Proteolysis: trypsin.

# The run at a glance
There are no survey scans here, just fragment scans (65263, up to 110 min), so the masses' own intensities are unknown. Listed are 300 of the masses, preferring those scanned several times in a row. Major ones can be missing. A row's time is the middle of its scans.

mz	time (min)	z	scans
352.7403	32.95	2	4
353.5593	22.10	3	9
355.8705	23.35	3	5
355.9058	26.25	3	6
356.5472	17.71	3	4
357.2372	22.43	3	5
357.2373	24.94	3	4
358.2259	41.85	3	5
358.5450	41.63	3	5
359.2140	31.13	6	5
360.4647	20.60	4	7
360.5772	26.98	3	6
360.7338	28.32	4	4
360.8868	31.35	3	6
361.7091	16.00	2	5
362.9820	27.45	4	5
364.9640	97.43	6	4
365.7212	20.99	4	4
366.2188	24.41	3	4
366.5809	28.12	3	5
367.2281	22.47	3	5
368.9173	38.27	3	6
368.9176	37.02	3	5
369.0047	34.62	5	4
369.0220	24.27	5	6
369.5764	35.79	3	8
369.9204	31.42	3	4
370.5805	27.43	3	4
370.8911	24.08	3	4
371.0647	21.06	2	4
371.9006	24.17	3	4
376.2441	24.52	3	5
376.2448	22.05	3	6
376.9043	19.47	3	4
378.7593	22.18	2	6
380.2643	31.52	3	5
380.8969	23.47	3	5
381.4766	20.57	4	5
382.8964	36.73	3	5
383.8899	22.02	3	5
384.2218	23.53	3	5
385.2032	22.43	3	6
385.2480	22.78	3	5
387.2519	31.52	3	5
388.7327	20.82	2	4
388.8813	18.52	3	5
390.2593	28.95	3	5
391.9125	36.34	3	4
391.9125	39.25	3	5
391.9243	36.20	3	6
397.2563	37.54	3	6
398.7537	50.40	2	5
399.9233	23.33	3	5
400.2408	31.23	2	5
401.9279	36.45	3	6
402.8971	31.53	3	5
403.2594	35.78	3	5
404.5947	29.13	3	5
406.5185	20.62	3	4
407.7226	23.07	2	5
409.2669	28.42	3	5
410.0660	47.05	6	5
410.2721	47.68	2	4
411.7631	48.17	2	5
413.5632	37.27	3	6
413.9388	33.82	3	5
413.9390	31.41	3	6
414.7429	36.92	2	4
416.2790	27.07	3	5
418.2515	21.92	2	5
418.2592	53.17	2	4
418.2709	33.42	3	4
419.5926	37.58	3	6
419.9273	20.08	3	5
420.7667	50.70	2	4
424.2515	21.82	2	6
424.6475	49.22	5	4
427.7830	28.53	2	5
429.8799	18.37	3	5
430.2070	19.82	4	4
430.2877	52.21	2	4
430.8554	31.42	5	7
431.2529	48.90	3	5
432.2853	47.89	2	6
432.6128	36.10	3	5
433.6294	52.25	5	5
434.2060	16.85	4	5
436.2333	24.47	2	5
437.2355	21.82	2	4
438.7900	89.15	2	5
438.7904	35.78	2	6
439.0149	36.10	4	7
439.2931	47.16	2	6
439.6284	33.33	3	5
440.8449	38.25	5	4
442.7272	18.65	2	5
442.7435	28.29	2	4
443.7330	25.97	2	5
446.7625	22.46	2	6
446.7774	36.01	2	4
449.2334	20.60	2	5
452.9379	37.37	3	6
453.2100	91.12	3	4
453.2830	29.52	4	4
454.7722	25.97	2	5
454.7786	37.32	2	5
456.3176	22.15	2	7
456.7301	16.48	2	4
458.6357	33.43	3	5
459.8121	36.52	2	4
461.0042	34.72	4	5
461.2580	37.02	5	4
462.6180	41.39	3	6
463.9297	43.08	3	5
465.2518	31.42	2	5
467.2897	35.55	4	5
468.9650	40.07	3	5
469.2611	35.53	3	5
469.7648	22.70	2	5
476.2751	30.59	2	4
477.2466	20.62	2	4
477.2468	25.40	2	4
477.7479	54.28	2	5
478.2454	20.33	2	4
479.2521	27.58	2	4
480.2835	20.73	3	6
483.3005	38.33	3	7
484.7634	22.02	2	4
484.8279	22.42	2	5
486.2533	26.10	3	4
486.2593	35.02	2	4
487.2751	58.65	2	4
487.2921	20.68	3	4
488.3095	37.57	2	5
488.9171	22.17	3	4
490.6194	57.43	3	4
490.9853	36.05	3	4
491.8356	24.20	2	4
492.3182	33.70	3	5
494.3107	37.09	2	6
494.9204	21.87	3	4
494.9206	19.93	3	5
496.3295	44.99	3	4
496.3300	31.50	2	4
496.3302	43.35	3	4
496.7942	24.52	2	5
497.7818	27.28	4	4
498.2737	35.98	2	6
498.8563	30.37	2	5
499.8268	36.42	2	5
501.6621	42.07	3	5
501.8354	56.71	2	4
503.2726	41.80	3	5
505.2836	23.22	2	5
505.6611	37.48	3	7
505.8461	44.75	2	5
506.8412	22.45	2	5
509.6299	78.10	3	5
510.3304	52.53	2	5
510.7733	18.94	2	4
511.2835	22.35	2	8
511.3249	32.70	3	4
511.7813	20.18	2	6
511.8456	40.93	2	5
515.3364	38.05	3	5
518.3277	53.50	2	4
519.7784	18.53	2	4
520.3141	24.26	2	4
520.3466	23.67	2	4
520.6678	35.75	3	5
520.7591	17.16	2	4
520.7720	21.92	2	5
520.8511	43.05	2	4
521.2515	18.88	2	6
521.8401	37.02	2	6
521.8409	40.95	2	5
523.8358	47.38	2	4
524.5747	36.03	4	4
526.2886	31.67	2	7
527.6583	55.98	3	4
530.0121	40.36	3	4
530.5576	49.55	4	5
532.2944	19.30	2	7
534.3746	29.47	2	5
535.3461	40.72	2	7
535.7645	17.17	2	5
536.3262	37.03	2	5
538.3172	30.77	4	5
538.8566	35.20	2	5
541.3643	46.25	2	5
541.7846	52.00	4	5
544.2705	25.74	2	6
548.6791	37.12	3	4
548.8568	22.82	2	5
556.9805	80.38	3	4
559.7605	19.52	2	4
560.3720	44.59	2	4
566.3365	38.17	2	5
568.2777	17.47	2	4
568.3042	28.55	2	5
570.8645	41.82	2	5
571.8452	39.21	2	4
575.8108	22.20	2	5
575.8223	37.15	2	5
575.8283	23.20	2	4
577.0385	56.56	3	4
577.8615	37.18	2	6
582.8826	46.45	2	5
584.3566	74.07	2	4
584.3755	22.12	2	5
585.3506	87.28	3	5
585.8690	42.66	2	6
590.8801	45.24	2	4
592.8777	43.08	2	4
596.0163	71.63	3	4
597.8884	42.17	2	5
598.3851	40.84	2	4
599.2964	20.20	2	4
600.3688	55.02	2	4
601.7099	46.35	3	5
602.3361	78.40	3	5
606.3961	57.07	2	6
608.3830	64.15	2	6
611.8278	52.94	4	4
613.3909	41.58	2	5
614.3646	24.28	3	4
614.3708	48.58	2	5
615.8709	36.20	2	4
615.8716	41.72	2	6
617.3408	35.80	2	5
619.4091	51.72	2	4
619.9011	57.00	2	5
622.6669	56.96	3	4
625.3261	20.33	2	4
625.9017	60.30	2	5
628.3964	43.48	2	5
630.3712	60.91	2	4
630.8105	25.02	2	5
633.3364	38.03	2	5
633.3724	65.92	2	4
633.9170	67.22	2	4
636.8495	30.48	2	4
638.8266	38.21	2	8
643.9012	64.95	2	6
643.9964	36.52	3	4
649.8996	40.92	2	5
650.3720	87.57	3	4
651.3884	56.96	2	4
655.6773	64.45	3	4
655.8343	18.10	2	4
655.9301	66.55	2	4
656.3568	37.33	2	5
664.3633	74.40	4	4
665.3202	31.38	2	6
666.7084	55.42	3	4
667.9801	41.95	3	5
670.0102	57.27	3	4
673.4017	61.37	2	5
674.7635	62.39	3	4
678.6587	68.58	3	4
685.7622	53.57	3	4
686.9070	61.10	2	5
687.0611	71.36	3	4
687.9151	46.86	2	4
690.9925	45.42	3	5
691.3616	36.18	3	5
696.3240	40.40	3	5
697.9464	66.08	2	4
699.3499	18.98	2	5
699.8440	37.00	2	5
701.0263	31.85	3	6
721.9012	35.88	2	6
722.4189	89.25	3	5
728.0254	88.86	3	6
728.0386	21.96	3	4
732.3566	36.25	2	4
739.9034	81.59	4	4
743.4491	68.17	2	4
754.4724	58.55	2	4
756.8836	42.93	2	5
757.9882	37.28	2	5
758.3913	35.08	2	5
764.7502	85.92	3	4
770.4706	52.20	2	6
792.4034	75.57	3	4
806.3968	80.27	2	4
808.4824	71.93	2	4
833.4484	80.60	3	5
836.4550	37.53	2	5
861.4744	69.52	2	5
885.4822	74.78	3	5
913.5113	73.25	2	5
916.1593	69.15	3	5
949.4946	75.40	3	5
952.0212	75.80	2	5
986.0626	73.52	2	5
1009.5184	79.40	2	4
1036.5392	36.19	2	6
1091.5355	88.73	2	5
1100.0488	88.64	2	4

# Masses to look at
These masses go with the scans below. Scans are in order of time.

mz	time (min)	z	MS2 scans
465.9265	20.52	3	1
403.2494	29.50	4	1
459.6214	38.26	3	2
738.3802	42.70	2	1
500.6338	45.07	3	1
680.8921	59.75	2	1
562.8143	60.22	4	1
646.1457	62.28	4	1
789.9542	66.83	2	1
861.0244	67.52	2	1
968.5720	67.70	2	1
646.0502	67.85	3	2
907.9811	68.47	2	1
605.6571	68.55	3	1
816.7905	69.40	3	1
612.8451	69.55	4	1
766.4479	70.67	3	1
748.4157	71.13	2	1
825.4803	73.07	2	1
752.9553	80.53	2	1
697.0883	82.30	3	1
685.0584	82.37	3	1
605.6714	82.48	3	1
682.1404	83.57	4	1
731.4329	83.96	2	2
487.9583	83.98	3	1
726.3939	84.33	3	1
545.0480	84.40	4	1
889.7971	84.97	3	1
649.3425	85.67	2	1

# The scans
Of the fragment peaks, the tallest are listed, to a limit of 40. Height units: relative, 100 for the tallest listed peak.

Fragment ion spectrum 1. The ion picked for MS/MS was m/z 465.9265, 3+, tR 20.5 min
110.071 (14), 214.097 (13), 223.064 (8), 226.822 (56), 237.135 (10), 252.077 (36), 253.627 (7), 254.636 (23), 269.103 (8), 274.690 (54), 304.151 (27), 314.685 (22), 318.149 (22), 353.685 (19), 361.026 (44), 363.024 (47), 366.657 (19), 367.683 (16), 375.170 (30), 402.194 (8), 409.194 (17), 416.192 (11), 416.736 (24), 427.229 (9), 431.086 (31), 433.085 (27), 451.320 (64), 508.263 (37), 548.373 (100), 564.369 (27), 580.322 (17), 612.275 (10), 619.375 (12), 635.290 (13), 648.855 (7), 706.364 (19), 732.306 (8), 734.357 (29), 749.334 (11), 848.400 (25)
Candidate peptides: {"VHRDPENPK[TMTpro]": "99%"}
Peaks accounted for:
immonium H	110.071
b2	237.135
b4(2+)	254.636
y2(2+)	274.690
b6(2+)	367.683
internal HRD	409.194
b7-17(2+)	416.192
y1	451.320
b4	508.263
y2	548.373
y7(2+)	580.322
y8(2+)	648.855
a6	706.364
b6	734.357
b7	848.400

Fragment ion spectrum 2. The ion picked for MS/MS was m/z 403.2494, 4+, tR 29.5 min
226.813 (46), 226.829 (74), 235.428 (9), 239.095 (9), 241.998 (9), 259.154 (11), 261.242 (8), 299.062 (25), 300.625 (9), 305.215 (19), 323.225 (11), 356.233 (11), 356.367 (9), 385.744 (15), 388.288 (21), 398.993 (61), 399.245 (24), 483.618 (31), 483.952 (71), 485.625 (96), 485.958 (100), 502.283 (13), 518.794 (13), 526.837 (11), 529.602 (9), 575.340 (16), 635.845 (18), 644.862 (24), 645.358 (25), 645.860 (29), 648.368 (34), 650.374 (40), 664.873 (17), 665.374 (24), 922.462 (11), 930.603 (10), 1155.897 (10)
Candidate peptides: {"[TMTpro]-RIHEYK[TMTpro]R": "45%", "[TMTpro]-RLHEYK[TMTpro]R": "45%"}
Peaks accounted for under the best match:
tag ion	305.215
b3(2+)	356.233
y3(2+)	385.744
prec-17(4+)	398.993
prec-17(4+) isotope	399.245
b5(2+)	502.283
y5(2+)	518.794
y6(2+)	575.340

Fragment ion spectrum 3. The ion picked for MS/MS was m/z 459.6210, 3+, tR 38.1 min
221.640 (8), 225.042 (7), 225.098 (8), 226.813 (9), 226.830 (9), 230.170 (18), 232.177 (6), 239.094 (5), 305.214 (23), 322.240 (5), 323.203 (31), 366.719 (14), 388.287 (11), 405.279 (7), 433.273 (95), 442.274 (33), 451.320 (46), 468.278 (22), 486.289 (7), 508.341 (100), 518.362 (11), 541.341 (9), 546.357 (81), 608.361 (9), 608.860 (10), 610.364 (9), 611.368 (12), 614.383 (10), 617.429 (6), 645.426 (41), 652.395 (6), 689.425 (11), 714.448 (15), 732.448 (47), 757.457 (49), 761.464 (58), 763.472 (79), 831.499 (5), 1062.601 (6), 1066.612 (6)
Candidate peptides: {"[TMTpro]-QLVSHGK[TMTpro]": "99%"}
Peaks accounted for:
internal SH	225.098
tag ion	305.214
y3(2+)	323.203
y4(2+)	366.719
a1	405.279
b1	433.273
y1	451.320
y2	508.341
a2	518.362
b2	546.357
a3	617.429
b3	645.426
b4-18	714.448
y5	831.499

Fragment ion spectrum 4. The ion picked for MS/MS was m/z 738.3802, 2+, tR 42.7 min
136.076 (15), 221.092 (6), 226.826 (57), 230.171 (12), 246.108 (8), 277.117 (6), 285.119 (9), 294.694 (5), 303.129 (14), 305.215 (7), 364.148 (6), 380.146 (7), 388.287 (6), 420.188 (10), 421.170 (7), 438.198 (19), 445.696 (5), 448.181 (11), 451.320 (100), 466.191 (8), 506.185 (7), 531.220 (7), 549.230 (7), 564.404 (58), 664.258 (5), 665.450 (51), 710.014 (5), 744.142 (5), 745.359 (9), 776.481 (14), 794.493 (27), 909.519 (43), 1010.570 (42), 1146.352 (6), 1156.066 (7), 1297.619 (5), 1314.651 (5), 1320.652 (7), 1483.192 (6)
Candidate peptides: {"TGSGYTDETLK[TMTpro]": "99%"}
Peaks accounted for:
immonium Y	136.076
internal GY	221.092
b3	246.108
b4-18	285.119
b4	303.129
tag ion	305.215
internal YTD	380.146
a5	438.198
b5-18	448.181
y1	451.320
b5	466.191
b6-18	549.230
y2	564.404
b7-18	664.258
y3	665.450
y4-18	776.481
y4	794.493
y5	909.519
y6	1010.570

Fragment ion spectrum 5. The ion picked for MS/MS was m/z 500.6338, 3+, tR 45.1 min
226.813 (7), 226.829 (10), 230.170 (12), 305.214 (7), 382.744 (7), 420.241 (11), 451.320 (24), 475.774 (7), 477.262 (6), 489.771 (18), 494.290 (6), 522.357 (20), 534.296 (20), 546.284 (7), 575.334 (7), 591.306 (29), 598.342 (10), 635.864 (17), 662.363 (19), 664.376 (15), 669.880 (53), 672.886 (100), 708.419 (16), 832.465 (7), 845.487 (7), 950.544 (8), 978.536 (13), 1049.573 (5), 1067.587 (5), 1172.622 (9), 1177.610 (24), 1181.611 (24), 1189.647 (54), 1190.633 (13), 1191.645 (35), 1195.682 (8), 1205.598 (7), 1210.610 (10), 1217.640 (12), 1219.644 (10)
Candidate peptides: {"[TMTpro]-RMSIGEAK[TMTpro]": "90%"}
Peaks accounted for:
tag ion	305.214
y1	451.320
b6(2+)	489.771
y2	522.357
b2-17	575.334
b3-17	662.363
y4	708.419
b5-17	832.465
a6	950.544
b6	978.536
b7	1049.573

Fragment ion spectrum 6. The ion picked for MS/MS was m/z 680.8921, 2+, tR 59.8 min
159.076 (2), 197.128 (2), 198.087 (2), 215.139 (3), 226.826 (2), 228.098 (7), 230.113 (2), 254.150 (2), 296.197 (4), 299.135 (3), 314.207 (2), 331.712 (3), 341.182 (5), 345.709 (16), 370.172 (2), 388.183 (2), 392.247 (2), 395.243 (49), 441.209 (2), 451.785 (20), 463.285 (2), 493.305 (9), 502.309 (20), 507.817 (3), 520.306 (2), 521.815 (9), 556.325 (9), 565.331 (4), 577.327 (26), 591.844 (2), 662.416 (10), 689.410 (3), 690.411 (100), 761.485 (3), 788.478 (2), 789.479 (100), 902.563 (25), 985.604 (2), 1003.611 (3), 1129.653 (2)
Candidate peptides: none found

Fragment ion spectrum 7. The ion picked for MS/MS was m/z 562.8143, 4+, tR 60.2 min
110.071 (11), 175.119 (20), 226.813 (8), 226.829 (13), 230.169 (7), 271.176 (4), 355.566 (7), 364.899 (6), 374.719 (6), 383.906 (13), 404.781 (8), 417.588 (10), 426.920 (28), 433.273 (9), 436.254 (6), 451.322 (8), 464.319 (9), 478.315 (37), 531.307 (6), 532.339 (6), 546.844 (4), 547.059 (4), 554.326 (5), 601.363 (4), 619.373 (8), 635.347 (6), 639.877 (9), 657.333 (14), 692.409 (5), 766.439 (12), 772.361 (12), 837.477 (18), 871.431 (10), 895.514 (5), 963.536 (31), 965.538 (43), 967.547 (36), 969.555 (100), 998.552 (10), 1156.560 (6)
Candidate peptides: {"[TMTpro]-K[TMTpro]AFHGEVVDYATFR": "99%"}
Peaks accounted for:
immonium H	110.071
y1	175.119
b4(3+)	364.899
b5(3+)	383.906
b2(2+)	404.781
b6(3+)	426.920
b3(2+)	478.315
b9(3+)	531.307
b4(2+)	546.844
b6(2+)	639.877
y5	657.333
y6	772.361
y7	871.431
y10	1156.560
Likely also present: [TMTpro]-QVSFALR/2 at m/z 562.84, with b2 532.339, b3 619.373, y6 692.409, b4 766.439, b5 837.477

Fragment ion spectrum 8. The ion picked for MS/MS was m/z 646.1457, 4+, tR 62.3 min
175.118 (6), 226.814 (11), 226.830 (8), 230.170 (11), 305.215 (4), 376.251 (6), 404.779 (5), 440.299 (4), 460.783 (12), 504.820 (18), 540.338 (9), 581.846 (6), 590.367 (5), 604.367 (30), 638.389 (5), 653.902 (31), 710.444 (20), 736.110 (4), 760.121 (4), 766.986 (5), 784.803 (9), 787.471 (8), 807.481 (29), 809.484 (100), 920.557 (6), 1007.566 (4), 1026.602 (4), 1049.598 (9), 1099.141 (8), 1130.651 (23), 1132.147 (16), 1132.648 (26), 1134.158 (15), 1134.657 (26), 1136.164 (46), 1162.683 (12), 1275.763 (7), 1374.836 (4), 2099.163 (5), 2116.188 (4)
Candidate peptides: {"[TMTpro]-AK[TMTpro]AEAQVIIEQANK[TMTpro]R": "99%"}
Peaks accounted for:
y1	175.118
tag ion	305.215
b1	376.251
b2(2+)	404.779
b3(2+)	440.299
y5(2+)	460.783
b4(2+)	504.820
b5(2+)	540.338
y7(2+)	581.846
b6(2+)	604.367
y8(2+)	638.389
b7(2+)	653.902
b8(2+)	710.444
y14(3+)	736.110
b9(2+)	766.986
y11(2+)	787.471
y5	920.557
y6	1049.598
y7	1162.683
y8	1275.763
y9	1374.836

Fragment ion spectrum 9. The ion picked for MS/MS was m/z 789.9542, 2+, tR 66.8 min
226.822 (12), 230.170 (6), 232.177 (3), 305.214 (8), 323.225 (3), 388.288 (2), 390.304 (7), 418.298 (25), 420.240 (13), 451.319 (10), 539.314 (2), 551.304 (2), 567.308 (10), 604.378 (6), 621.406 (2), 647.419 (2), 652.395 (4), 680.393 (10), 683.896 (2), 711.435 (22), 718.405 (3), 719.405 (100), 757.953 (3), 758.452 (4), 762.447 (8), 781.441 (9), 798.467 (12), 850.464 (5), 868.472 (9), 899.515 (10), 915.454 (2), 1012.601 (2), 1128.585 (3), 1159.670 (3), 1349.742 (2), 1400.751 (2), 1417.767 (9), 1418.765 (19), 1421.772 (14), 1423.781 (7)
Candidate peptides: {"[TMTpro]-DFITSPYK[TMTpro]": "99%"}
Peaks accounted for:
tag ion	305.214
b1	420.240
y1	451.319
a2	539.314
b2	567.308
a3	652.395
b3	680.393
y3	711.435
b4	781.441
y4	798.467
b5-18	850.464
b5	868.472
y5	899.515
y6	1012.601
b7	1128.585
y7	1159.670

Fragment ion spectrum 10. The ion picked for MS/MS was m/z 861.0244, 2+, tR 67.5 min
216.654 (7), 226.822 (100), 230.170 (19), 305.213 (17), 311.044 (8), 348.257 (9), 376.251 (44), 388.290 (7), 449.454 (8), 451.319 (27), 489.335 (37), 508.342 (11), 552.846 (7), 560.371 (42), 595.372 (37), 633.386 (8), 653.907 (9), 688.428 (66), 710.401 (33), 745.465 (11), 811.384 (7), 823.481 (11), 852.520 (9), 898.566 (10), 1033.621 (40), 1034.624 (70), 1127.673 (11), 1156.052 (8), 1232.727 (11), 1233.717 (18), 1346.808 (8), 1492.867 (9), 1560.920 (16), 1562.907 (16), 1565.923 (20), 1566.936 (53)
Candidate peptides: {"[TMTpro]-ALAQPLIDSGK[TMTpro]": "99%"}
Peaks accounted for:
tag ion	305.213
a1	348.257
b1	376.251
y1	451.319
b2	489.335
y2	508.342
b3	560.371
y3	595.372
b4	688.428
y4	710.401
y5	823.481
prec-17(2+)	852.520
b6	898.566
y7	1033.621

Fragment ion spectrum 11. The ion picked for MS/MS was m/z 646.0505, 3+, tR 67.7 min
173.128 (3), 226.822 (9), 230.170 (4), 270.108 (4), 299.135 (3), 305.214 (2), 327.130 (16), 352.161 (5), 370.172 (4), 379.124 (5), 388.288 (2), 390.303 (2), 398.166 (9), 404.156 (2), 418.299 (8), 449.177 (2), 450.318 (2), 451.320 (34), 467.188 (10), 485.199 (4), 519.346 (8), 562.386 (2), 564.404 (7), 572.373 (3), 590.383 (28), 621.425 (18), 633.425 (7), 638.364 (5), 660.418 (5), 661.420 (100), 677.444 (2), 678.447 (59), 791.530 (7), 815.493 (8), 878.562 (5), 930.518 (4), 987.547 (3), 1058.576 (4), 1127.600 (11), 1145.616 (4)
Candidate peptides: {"[TMTpro]-LTAAPGN[Deamidated]GASIGGLK[TMTpro]": "99%"}
Peaks accounted for:
internal PGN[Deamidated]	270.108
tag ion	305.214
internal PGN[Deamidated]G	327.130
a1	390.303
internal PGN[Deamidated]GA	398.166
b1	418.299
y1	451.320
internal PGN[Deamidated]GAS	485.199
b2	519.346
a3	562.386
y2	564.404
b3-18	572.373
b3	590.383
y3	621.425
a4	633.425
y11(2+)	638.364
b4	661.420
y4	678.447
y5	791.530
b6	815.493
y6	878.562
b7	930.518
b8	987.547
b9	1058.576
b10-18	1127.600
b10	1145.616

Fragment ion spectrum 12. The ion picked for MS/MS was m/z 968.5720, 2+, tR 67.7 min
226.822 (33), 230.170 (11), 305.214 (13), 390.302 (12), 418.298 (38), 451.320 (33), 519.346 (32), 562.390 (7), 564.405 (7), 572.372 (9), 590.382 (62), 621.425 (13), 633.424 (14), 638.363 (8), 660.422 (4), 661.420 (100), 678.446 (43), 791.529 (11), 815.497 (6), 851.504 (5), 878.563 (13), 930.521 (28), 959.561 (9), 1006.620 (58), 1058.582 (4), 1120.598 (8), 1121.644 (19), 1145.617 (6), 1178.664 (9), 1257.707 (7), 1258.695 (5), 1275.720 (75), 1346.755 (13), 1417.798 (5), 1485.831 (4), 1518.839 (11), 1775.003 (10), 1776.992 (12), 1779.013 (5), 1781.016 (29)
Same neutral mass as scan 11, in a different charge state and at about the same time. The peaks in common include scan 11's b10, y1, y2, y3, y4, y5, y6 and y11(2+).
Candidate peptides: {"[TMTpro]-LTAAPGN[Deamidated]GASIGGLK[TMTpro]": "99%"}
Peaks accounted for:
tag ion	305.214
a1	390.302
b1	418.298
y1	451.320
b2	519.346
a3	562.390
y2	564.405
b3-18	572.372
b3	590.382
y3	621.425
a4	633.424
y11(2+)	638.363
b4	661.420
y4	678.446
y5	791.529
b6	815.497
y6	878.563
b7	930.521
prec-18(2+)	959.561
y8	1006.620
b9	1058.582
y9	1121.644
b10	1145.617
y10	1178.664
y11-18	1257.707
b11	1258.695
y11	1275.720
y12	1346.755
y13	1417.798
b14	1485.831
y14	1518.839

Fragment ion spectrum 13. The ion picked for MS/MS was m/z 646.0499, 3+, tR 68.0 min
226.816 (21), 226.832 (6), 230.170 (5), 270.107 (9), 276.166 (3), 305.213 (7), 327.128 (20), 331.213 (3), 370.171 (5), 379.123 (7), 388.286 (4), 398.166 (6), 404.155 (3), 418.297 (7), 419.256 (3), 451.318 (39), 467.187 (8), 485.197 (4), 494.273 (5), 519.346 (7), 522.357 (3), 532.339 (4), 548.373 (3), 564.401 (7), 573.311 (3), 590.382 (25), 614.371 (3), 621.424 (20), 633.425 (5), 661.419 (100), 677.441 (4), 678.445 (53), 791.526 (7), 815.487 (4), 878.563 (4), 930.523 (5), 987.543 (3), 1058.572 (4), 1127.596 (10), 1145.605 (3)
Same neutral mass as scan 12, in a different charge state and at about the same time. Recurring here: scan 12's b9, b10, y1, y2, y3, y4, y5 and y6.
Candidate peptides: {"[TMTpro]-LTAAPGN[Deamidated]GASIGGLK[TMTpro]": "98%"}
Peaks accounted for:
internal PGN[Deamidated]	270.107
tag ion	305.213
internal PGN[Deamidated]G	327.128
y4-17(2+)	331.213
internal PGN[Deamidated]GA	398.166
b1	418.297
y1	451.318
internal PGN[Deamidated]GAS	485.197
b2	519.346
y2	564.401
b3	590.382
y3	621.424
a4	633.425
b4	661.419
y4	678.445
y5	791.526
b6	815.487
y6	878.563
b7	930.523
b8	987.543
b9	1058.572
b10-18	1127.596
b10	1145.605

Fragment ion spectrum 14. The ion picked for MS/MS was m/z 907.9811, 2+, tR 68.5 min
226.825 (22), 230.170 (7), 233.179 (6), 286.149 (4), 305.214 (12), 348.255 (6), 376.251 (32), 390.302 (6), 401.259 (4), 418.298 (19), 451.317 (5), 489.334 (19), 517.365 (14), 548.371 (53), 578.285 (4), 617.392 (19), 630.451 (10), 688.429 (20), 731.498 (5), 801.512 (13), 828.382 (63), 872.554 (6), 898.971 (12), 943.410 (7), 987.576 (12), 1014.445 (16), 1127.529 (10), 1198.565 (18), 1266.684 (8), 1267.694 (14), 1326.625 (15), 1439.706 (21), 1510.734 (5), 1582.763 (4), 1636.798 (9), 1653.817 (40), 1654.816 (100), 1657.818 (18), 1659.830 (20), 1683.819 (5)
Candidate peptides: {"[TMTpro]-ALQAIADSYSSTQR": "99%"}
Peaks accounted for:
y2-17	286.149
tag ion	305.214
a1	348.255
b1	376.251
b2	489.334
y5	578.285
b3	617.392
b4	688.429
b5	801.512
y7	828.382
b6	872.554
prec-18(2+)	898.971
y8	943.410
b7	987.576
y9	1014.445
y10	1127.529
y11	1198.565
y12	1326.625
y13	1439.706

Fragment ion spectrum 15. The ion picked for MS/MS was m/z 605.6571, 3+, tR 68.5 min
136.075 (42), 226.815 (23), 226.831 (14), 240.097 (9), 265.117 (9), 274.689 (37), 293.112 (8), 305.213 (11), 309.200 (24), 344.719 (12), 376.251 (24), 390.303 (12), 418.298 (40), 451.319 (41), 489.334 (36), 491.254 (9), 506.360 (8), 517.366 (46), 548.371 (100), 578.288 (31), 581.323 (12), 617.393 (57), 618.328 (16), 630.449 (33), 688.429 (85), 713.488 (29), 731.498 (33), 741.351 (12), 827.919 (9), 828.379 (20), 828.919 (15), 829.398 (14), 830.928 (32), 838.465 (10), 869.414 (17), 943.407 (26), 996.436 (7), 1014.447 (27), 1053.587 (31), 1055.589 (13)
The same neutral mass as scan 14, at another charge and at about the same time. Recurring here: scan 14's b1, b2, b3, b4, y5, y7, y8 and y9.
Candidate peptides: {"[TMTpro]-ALQAIADSYSSTQR": "99%"}
Peaks accounted for:
immonium Y	136.075
tag ion	305.213
b1	376.251
b2	489.334
y4	491.254
y5	578.288
b3	617.393
b4	688.429
y6	741.351
y7	828.379
y8	943.407
y9-18	996.436
y9	1014.447

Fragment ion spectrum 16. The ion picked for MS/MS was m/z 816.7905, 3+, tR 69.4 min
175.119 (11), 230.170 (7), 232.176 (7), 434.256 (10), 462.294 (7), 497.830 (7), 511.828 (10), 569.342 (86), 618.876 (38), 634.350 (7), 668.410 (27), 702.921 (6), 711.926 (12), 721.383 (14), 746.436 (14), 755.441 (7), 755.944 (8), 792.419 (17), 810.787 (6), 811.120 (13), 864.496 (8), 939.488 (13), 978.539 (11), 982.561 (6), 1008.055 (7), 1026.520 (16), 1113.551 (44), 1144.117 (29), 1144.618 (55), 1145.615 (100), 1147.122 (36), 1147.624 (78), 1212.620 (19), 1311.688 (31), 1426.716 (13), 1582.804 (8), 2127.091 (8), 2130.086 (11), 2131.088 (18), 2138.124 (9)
Candidate peptides: {"[TMTpro]-EK[TMTpro]GVDVVSSFASSSTLAR": "99%"}
Peaks accounted for:
y1	175.119
b1	434.256
b3(2+)	462.294
b4(2+)	511.828
b5(2+)	569.342
b6(2+)	618.876
y6	634.350
b7(2+)	668.410
b8-18(2+)	702.921
b8(2+)	711.926
y7	721.383
b9-18(2+)	746.436
b9(2+)	755.441
b9(2+) isotope	755.944
y8	792.419
prec-18(3+)	810.787
prec-17(3+)	811.120
b11(2+)	864.496
y9	939.488
y17(2+)	1008.055
y10	1026.520
y11	1113.551
y12	1212.620
y13	1311.688
y14	1426.716
y16	1582.804

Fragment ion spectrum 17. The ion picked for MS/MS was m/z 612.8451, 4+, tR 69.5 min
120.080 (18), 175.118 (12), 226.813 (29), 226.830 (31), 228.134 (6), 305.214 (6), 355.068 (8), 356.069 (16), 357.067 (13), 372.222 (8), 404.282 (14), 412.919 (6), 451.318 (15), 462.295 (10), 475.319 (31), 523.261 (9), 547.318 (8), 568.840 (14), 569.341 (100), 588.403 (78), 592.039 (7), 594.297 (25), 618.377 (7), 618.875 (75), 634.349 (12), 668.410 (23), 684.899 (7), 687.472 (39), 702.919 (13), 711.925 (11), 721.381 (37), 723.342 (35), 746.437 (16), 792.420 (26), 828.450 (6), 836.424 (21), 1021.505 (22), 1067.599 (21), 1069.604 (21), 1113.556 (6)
The same neutral mass as scan 16, at another charge and at about the same time. The peaks in common include scan 16's b6(2+), b7(2+), b8(2+), y1, y6, y7, y8 and y11.
Candidate peptides: {"[TMTpro]-EK[TMTpro]GVDVVSSFASSSTLAR": "99%"}
Peaks accounted for:
immonium F	120.080
y1	175.118
tag ion	305.214
b3(2+)	462.295
y5	547.318
b5(2+)	569.341
b6(2+)	618.875
y6	634.349
b7(2+)	668.410
b8-18(2+)	702.919
b8(2+)	711.925
y7	721.381
b9-18(2+)	746.437
y8	792.420
y11	1113.556
Likely also present: [TMTpro]-VALVQGQLEAYNAR/3 at m/z 612.68, with b2 475.319, y4 523.261, b3 588.403, y5 594.297, b4 687.472, y6 723.342, y7 836.424, y9 1021.505

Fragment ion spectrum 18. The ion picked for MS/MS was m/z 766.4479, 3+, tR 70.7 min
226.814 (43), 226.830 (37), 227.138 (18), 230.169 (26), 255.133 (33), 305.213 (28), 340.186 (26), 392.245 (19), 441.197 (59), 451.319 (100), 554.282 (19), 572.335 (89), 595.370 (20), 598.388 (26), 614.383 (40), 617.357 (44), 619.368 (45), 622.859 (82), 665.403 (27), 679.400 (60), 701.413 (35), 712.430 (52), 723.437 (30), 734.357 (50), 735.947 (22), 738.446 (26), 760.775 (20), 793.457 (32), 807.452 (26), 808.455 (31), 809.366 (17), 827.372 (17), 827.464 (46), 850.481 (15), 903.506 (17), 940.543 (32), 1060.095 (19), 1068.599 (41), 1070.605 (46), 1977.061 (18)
Candidate peptides: {"[TMTpro]-K[TMTpro]YQDTIIDNFK[TMTpro]": "99%"}
Peaks accounted for:
tag ion	305.213
y1	451.319
b4(2+)	572.335
y2	598.388
b5(2+)	622.859
b6(2+)	679.400
y3	712.430
b7(2+)	735.947
prec-17(3+)	760.775
b8(2+)	793.457
y4	827.464
b9(2+)	850.481
y5	940.543

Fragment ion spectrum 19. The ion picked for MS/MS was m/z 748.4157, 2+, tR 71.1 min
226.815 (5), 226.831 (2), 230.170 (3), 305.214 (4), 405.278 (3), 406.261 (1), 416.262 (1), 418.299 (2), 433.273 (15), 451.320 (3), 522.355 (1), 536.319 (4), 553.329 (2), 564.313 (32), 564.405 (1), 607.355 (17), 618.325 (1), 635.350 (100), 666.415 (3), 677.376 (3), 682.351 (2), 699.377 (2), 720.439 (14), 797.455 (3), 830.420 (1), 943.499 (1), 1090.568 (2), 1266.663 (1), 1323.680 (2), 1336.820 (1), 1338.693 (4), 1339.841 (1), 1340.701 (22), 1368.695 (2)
Candidate peptides: {"[TMTpro]-TFIMPGQ[Deamidated]QLR": "80%", "[TMTpro]-TFIMPGQQ[Deamidated]LR": "5%"}
Peaks accounted for under the best match:
tag ion	305.214
b1	406.261
y3	416.262
b2	553.329
b3	666.415
y6-17	682.351
y6	699.377
b4	797.455
y7	830.420
y8	943.499
y9	1090.568

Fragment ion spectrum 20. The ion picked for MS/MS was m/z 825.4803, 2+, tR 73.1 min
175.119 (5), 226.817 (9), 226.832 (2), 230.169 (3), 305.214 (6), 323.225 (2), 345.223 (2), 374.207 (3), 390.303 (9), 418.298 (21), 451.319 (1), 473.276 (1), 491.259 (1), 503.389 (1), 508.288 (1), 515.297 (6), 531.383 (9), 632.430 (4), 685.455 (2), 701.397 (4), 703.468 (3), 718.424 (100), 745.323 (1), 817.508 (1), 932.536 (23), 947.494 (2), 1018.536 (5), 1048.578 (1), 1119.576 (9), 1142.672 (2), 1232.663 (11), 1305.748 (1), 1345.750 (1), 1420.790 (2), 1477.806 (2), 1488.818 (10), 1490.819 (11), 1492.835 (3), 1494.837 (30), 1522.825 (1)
Candidate peptides: {"[TMTpro]-IITAGGDPLYVAR": "99%"}
Peaks accounted for:
y1	175.119
tag ion	305.214
y3	345.223
internal PLY	374.207
a1	390.303
b1	418.298
internal PLYV	473.276
y4-17	491.259
a2	503.389
y4	508.288
b2	531.383
b3	632.430
b4-18	685.455
y6-17	701.397
b4	703.468
y6	718.424
b6	817.508
b7	932.536
y9	947.494
y10	1018.536
y11	1119.576
b9	1142.672
y12	1232.663
b10	1305.748

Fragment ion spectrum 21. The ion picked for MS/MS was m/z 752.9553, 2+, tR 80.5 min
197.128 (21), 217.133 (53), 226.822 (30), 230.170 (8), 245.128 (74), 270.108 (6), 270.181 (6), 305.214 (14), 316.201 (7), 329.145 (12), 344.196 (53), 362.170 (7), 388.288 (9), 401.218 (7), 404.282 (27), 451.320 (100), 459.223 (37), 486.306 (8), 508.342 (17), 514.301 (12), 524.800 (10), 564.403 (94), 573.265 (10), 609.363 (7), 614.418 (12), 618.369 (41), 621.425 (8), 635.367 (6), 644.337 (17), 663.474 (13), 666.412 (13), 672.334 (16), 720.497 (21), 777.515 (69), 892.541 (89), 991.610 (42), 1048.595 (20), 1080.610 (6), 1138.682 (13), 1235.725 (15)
Candidate peptides: {"IGVPFVDGGVIK[TMTpro]": "99%"}
Peaks accounted for:
internal VP	197.128
internal PF-28	217.133
internal PF	245.128
b3	270.181
tag ion	305.214
internal VDGG	329.145
internal VPF	344.196
internal FVD	362.170
internal GVPF	401.218
y1	451.320
internal PFVD	459.223
a5	486.306
b5	514.301
y2	564.403
internal PFVDGG	573.265
y9-18(2+)	609.363
y9(2+)	618.369
y3	663.474
y4	720.497
y5	777.515
y6	892.541
y7	991.610
y8	1138.682
y9	1235.725

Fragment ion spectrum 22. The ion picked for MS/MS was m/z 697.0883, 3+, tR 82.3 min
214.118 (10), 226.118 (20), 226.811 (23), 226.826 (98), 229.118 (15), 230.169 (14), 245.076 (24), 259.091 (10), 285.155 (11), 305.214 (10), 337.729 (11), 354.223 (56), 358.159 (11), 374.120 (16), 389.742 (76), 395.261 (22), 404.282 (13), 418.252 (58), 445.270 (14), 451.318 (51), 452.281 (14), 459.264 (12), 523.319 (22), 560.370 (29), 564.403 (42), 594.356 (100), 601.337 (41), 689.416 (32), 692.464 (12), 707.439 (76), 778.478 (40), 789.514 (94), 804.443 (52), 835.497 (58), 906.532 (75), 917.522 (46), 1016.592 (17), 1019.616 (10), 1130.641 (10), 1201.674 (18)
Candidate peptides: {"[TMTpro]-VGVEN[Deamidated]LVNAVPQLK[TMTpro]": "99%"}
Peaks accounted for:
internal VNA	285.155
tag ion	305.214
internal EN[Deamidated]L	358.159
y4(2+)	395.261
b1	404.282
y1	451.318
b3	560.370
y2	564.403
b4	689.416
y3	692.464
y4	789.514
b5	804.443
b6	917.522
b7	1016.592
b8	1130.641
b9	1201.674

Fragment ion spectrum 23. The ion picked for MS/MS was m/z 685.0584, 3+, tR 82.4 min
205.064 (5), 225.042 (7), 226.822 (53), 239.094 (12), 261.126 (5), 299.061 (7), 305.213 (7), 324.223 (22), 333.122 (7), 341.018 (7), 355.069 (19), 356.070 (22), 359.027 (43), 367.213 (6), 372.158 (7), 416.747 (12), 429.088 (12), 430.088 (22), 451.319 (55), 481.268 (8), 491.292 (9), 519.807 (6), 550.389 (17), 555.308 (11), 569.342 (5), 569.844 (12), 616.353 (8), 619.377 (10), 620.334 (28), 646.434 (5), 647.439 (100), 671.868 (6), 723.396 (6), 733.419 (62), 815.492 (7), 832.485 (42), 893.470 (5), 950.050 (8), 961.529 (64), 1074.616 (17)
Candidate peptides: {"[TMTpro]-WELVELM[Oxidation]GQPVK[TMTpro]": "99%"}
Peaks accounted for:
internal M[Oxidation]G	205.064
internal LM[Oxidation]	261.126
tag ion	305.213
y3(2+)	324.223
internal M[Oxidation]GQ	333.122
y1	451.319
b1	491.292
y2	550.389
b2	620.334
y3	647.439
b3	733.419
y5-17	815.492
b4	832.485
b5	961.529
b6	1074.616

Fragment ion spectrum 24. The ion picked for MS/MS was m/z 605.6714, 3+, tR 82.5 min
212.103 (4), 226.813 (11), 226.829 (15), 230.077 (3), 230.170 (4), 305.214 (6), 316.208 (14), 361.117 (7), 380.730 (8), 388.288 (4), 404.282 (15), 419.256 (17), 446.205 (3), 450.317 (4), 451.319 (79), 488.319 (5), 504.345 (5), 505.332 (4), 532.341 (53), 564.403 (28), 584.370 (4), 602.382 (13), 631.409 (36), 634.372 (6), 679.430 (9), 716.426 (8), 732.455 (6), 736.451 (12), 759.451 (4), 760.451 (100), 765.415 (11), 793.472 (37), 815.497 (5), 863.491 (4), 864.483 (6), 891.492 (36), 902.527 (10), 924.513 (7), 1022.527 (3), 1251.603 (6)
Candidate peptides: {"[TMTpro]-NLVEMMGGDIK[TMTpro]": "99%"}
Peaks accounted for:
internal GGD	230.077
tag ion	305.214
internal MGGD	361.117
b1	419.256
y1	451.319
a2	504.345
b2	532.341
y2	564.403
b3	631.409
y3	679.430
a4	732.455
y4	736.451
b4	760.451
y5	793.472
a5	863.491
b5	891.492
y6	924.513
b6	1022.527
b9	1251.603

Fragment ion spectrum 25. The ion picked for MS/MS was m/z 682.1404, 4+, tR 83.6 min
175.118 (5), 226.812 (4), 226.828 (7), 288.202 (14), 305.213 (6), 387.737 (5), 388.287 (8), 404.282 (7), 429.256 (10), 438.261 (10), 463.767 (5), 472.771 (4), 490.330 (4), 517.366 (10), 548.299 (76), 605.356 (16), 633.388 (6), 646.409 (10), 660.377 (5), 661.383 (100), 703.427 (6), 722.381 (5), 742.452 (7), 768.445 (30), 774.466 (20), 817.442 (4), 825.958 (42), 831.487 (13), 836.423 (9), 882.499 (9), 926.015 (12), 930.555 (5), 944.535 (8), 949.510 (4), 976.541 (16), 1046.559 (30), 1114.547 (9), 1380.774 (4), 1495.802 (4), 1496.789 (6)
Candidate peptides: {"[TMTpro]-AGDIITSLN[Deamidated]GK[TMTpro]PLNSFAELR": "99%"}
Peaks accounted for:
y1	175.118
y2	288.202
tag ion	305.213
internal GK[TMTpro]	490.330
b3	548.299
internal N[Deamidated]GK[TMTpro]	605.356
a4	633.388
b4	661.383
y6	722.381
y11(2+)	768.445
b5	774.466
y12-17(2+)	817.442
y12(2+)	825.958
b11-18(2+)	831.487
y7	836.423
y13(2+)	882.499
y14(2+)	926.015
b7-18	944.535
y8	949.510
y15(2+)	976.541
y9	1046.559

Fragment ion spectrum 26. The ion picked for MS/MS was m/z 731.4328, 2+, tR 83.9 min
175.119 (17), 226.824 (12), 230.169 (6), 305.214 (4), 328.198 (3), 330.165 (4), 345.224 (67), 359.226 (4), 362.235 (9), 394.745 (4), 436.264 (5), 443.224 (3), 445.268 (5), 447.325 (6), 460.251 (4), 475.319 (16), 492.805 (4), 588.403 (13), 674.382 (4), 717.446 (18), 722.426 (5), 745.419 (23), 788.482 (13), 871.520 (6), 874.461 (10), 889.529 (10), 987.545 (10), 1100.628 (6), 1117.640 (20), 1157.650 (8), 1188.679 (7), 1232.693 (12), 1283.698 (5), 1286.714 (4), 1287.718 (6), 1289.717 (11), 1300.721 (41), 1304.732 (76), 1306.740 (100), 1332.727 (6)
Candidate peptides: {"[TMTpro]-GLIEATLDAVR": "99%"}
Peaks accounted for:
y1	175.119
tag ion	305.214
y3-17	328.198
internal TLD	330.165
y3	345.224
b1	362.235
y4-17	443.224
a2	447.325
y4	460.251
b2	475.319
b3	588.403
y6	674.382
b4	717.446
prec-18(2+)	722.426
y7	745.419
b5	788.482
b6-18	871.520
y8	874.461
b6	889.529
y9	987.545
y10	1100.628
b8	1117.640
b9	1188.679

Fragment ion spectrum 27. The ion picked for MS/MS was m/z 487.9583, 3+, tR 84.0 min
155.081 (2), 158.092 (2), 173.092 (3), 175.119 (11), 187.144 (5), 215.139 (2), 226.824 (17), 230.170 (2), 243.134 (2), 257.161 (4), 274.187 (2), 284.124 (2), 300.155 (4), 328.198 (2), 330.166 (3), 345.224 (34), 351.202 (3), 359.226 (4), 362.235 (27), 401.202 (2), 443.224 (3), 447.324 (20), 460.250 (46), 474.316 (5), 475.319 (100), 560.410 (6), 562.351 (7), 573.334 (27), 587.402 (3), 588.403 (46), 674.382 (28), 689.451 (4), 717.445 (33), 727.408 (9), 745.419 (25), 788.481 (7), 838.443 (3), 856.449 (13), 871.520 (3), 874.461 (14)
Same neutral mass as scan 26, at another charge and at about the same time. Recurring here: that scan's b4, b5, y1, y3, y4, y6, y7 and y8.
Candidate peptides: {"[TMTpro]-GLIEATLDAVR": "99%"}
Peaks accounted for:
internal AT-18	155.081
y1-17	158.092
internal AT	173.092
y1	175.119
internal TL-28	187.144
internal TL	215.139
internal IE	243.134
y2-17	257.161
y2	274.187
internal LDA	300.155
y3-17	328.198
internal TLD	330.166
y3	345.224
b1	362.235
internal ATLD	401.202
y4-17	443.224
a2	447.324
y4	460.250
b2	475.319
a3	560.410
y5	573.334
b3	588.403
y6	674.382
a4	689.451
b4	717.445
y7-18	727.408
y7	745.419
b5	788.481
y8-18	856.449
b6-18	871.520
y8	874.461

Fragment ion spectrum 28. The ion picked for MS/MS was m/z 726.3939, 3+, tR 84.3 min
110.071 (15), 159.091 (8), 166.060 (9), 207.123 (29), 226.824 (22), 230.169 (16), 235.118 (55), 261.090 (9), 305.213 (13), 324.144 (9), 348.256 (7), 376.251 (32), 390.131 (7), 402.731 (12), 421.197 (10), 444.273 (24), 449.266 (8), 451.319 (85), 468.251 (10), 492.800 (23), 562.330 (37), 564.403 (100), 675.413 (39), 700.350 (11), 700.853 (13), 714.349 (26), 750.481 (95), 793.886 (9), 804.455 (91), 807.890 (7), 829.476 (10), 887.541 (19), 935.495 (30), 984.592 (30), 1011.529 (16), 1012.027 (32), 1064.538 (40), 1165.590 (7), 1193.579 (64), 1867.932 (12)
Candidate peptides: {"[TMTpro]-AWLEMEEPHWLK[TMTpro]": "99%"}
Peaks accounted for:
immonium H	110.071
immonium W	159.091
internal PH-28	207.123
internal PH	235.118
internal EM	261.090
tag ion	305.213
internal HW	324.144
a1	348.256
b1	376.251
internal EME	390.131
internal PHW	421.197
y4(2+)	444.273
y1	451.319
y5(2+)	492.800
b2	562.330
y2	564.403
b3	675.413
b9(2+)	714.349
y3	750.481
b4	804.455
y4	887.541
b5	935.495
y5	984.592
b6	1064.538
a7	1165.590
b7	1193.579

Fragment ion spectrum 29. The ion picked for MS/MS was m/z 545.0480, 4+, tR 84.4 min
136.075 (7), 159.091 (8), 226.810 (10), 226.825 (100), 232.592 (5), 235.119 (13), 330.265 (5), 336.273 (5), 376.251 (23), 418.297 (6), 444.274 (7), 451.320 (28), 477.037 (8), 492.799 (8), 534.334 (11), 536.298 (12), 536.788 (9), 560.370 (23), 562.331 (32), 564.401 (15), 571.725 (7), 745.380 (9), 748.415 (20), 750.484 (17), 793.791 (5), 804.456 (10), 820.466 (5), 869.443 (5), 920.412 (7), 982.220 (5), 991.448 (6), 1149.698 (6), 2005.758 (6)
The same neutral mass as scan 28, at another charge and at about the same time. Recurring here: scan 28's b1, b2, b4, y1, y2, y3, y4(2+) and y5(2+).
Candidate peptides: {"[TMTpro]-AWLEMEEPHWLK[TMTpro]": "99%"}
Peaks accounted for:
immonium W	159.091
b1	376.251
y4(2+)	444.274
y1	451.320
y5(2+)	492.799
a2	534.334
b2	562.331
y2	564.401
y3	750.484
b4	804.456

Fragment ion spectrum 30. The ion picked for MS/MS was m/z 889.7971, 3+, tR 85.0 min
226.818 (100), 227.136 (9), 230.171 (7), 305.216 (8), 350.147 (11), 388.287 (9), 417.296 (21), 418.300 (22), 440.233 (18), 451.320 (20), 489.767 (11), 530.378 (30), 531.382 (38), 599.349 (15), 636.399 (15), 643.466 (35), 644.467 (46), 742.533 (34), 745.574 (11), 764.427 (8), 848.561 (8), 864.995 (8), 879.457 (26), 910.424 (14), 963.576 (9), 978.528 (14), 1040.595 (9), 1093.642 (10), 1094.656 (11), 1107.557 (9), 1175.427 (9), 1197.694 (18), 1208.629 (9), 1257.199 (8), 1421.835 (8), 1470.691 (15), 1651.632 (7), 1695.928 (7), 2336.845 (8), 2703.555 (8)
Candidate peptides: {"[TMTpro]-MSLQDVETMMPHDLVNAK[TMTpro]": "99%"}
Peaks accounted for:
tag ion	305.216
internal PHD	350.147
y1	451.320
y8(2+)	599.349
y3	636.399
b4	764.427
y5	848.561
b5	879.457
b13(2+)	910.424
y6	963.576
b6	978.528
b7	1107.557
y8	1197.694
b8	1208.629
b10	1470.691

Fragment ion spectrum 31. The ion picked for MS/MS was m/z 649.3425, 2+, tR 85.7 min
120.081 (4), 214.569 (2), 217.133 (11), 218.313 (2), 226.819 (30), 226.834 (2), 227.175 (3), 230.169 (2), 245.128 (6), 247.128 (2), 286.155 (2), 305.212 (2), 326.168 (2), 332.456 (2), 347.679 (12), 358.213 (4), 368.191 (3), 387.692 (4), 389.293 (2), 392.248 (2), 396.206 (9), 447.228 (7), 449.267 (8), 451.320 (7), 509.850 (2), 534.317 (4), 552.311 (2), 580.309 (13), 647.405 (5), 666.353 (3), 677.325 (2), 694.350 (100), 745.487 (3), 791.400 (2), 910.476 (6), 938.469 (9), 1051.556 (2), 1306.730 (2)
Candidate peptides: {"[TMTpro]-SGMNPFLLD": "99%"}
Peaks accounted for:
immonium F	120.081
internal PF-28	217.133
internal LL	227.175
internal PF	245.128
y2	247.128
tag ion	305.212
internal PFL	358.213
b1	392.248
b2	449.267
a3	552.311
b3	580.309
a4	666.353
b4-17	677.325
b4	694.350
b5	791.400
a6	910.476
b6	938.469
b7	1051.556

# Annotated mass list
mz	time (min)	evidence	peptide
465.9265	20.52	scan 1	VHRDPENPK[TMTpro]
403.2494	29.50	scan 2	[TMTpro]-RIHEYK[TMTpro]R (I or L uncertain)
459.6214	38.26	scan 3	[TMTpro]-QLVSHGK[TMTpro]
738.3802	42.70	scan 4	TGSGYTDETLK[TMTpro]
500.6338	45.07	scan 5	[TMTpro]-RMSIGEAK[TMTpro]
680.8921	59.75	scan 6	not assigned
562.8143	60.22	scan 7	[TMTpro]-K[TMTpro]AFHGEVVDYATFR
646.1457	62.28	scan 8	[TMTpro]-AK[TMTpro]AEAQVIIEQANK[TMTpro]R
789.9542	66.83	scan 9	[TMTpro]-DFITSPYK[TMTpro]
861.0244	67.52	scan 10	[TMTpro]-ALAQPLIDSGK[TMTpro]
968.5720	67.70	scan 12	[TMTpro]-LTAAPGN[Deamidated]GASIGGLK[TMTpro]
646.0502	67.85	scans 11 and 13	[TMTpro]-LTAAPGN[Deamidated]GASIGGLK[TMTpro]
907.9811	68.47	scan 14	[TMTpro]-ALQAIADSYSSTQR
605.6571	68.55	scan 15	[TMTpro]-ALQAIADSYSSTQR
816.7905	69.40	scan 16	[TMTpro]-EK[TMTpro]GVDVVSSFASSSTLAR
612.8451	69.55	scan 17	[TMTpro]-EK[TMTpro]GVDVVSSFASSSTLAR
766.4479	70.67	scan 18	[TMTpro]-K[TMTpro]YQDTIIDNFK[TMTpro]
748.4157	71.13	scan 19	[TMTpro]-TFIMPGQ[Deamidated]QLR (site uncertain)
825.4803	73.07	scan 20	[TMTpro]-IITAGGDPLYVAR
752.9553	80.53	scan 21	IGVPFVDGGVIK[TMTpro]
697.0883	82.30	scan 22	[TMTpro]-VGVEN[Deamidated]LVNAVPQLK[TMTpro]
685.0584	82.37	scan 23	[TMTpro]-WELVELM[Oxidation]GQPVK[TMTpro]
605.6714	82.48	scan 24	[TMTpro]-NLVEMMGGDIK[TMTpro]
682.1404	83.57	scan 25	[TMTpro]-AGDIITSLN[Deamidated]GK[TMTpro]PLNSFAELR
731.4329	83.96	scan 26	[TMTpro]-GLIEATLDAVR
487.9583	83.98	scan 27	[TMTpro]-GLIEATLDAVR
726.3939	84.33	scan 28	[TMTpro]-AWLEMEEPHWLK[TMTpro]
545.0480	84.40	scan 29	[TMTpro]-AWLEMEEPHWLK[TMTpro]
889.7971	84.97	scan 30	[TMTpro]-MSLQDVETMMPHDLVNAK[TMTpro]
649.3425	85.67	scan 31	[TMTpro]-SGMNPFLLD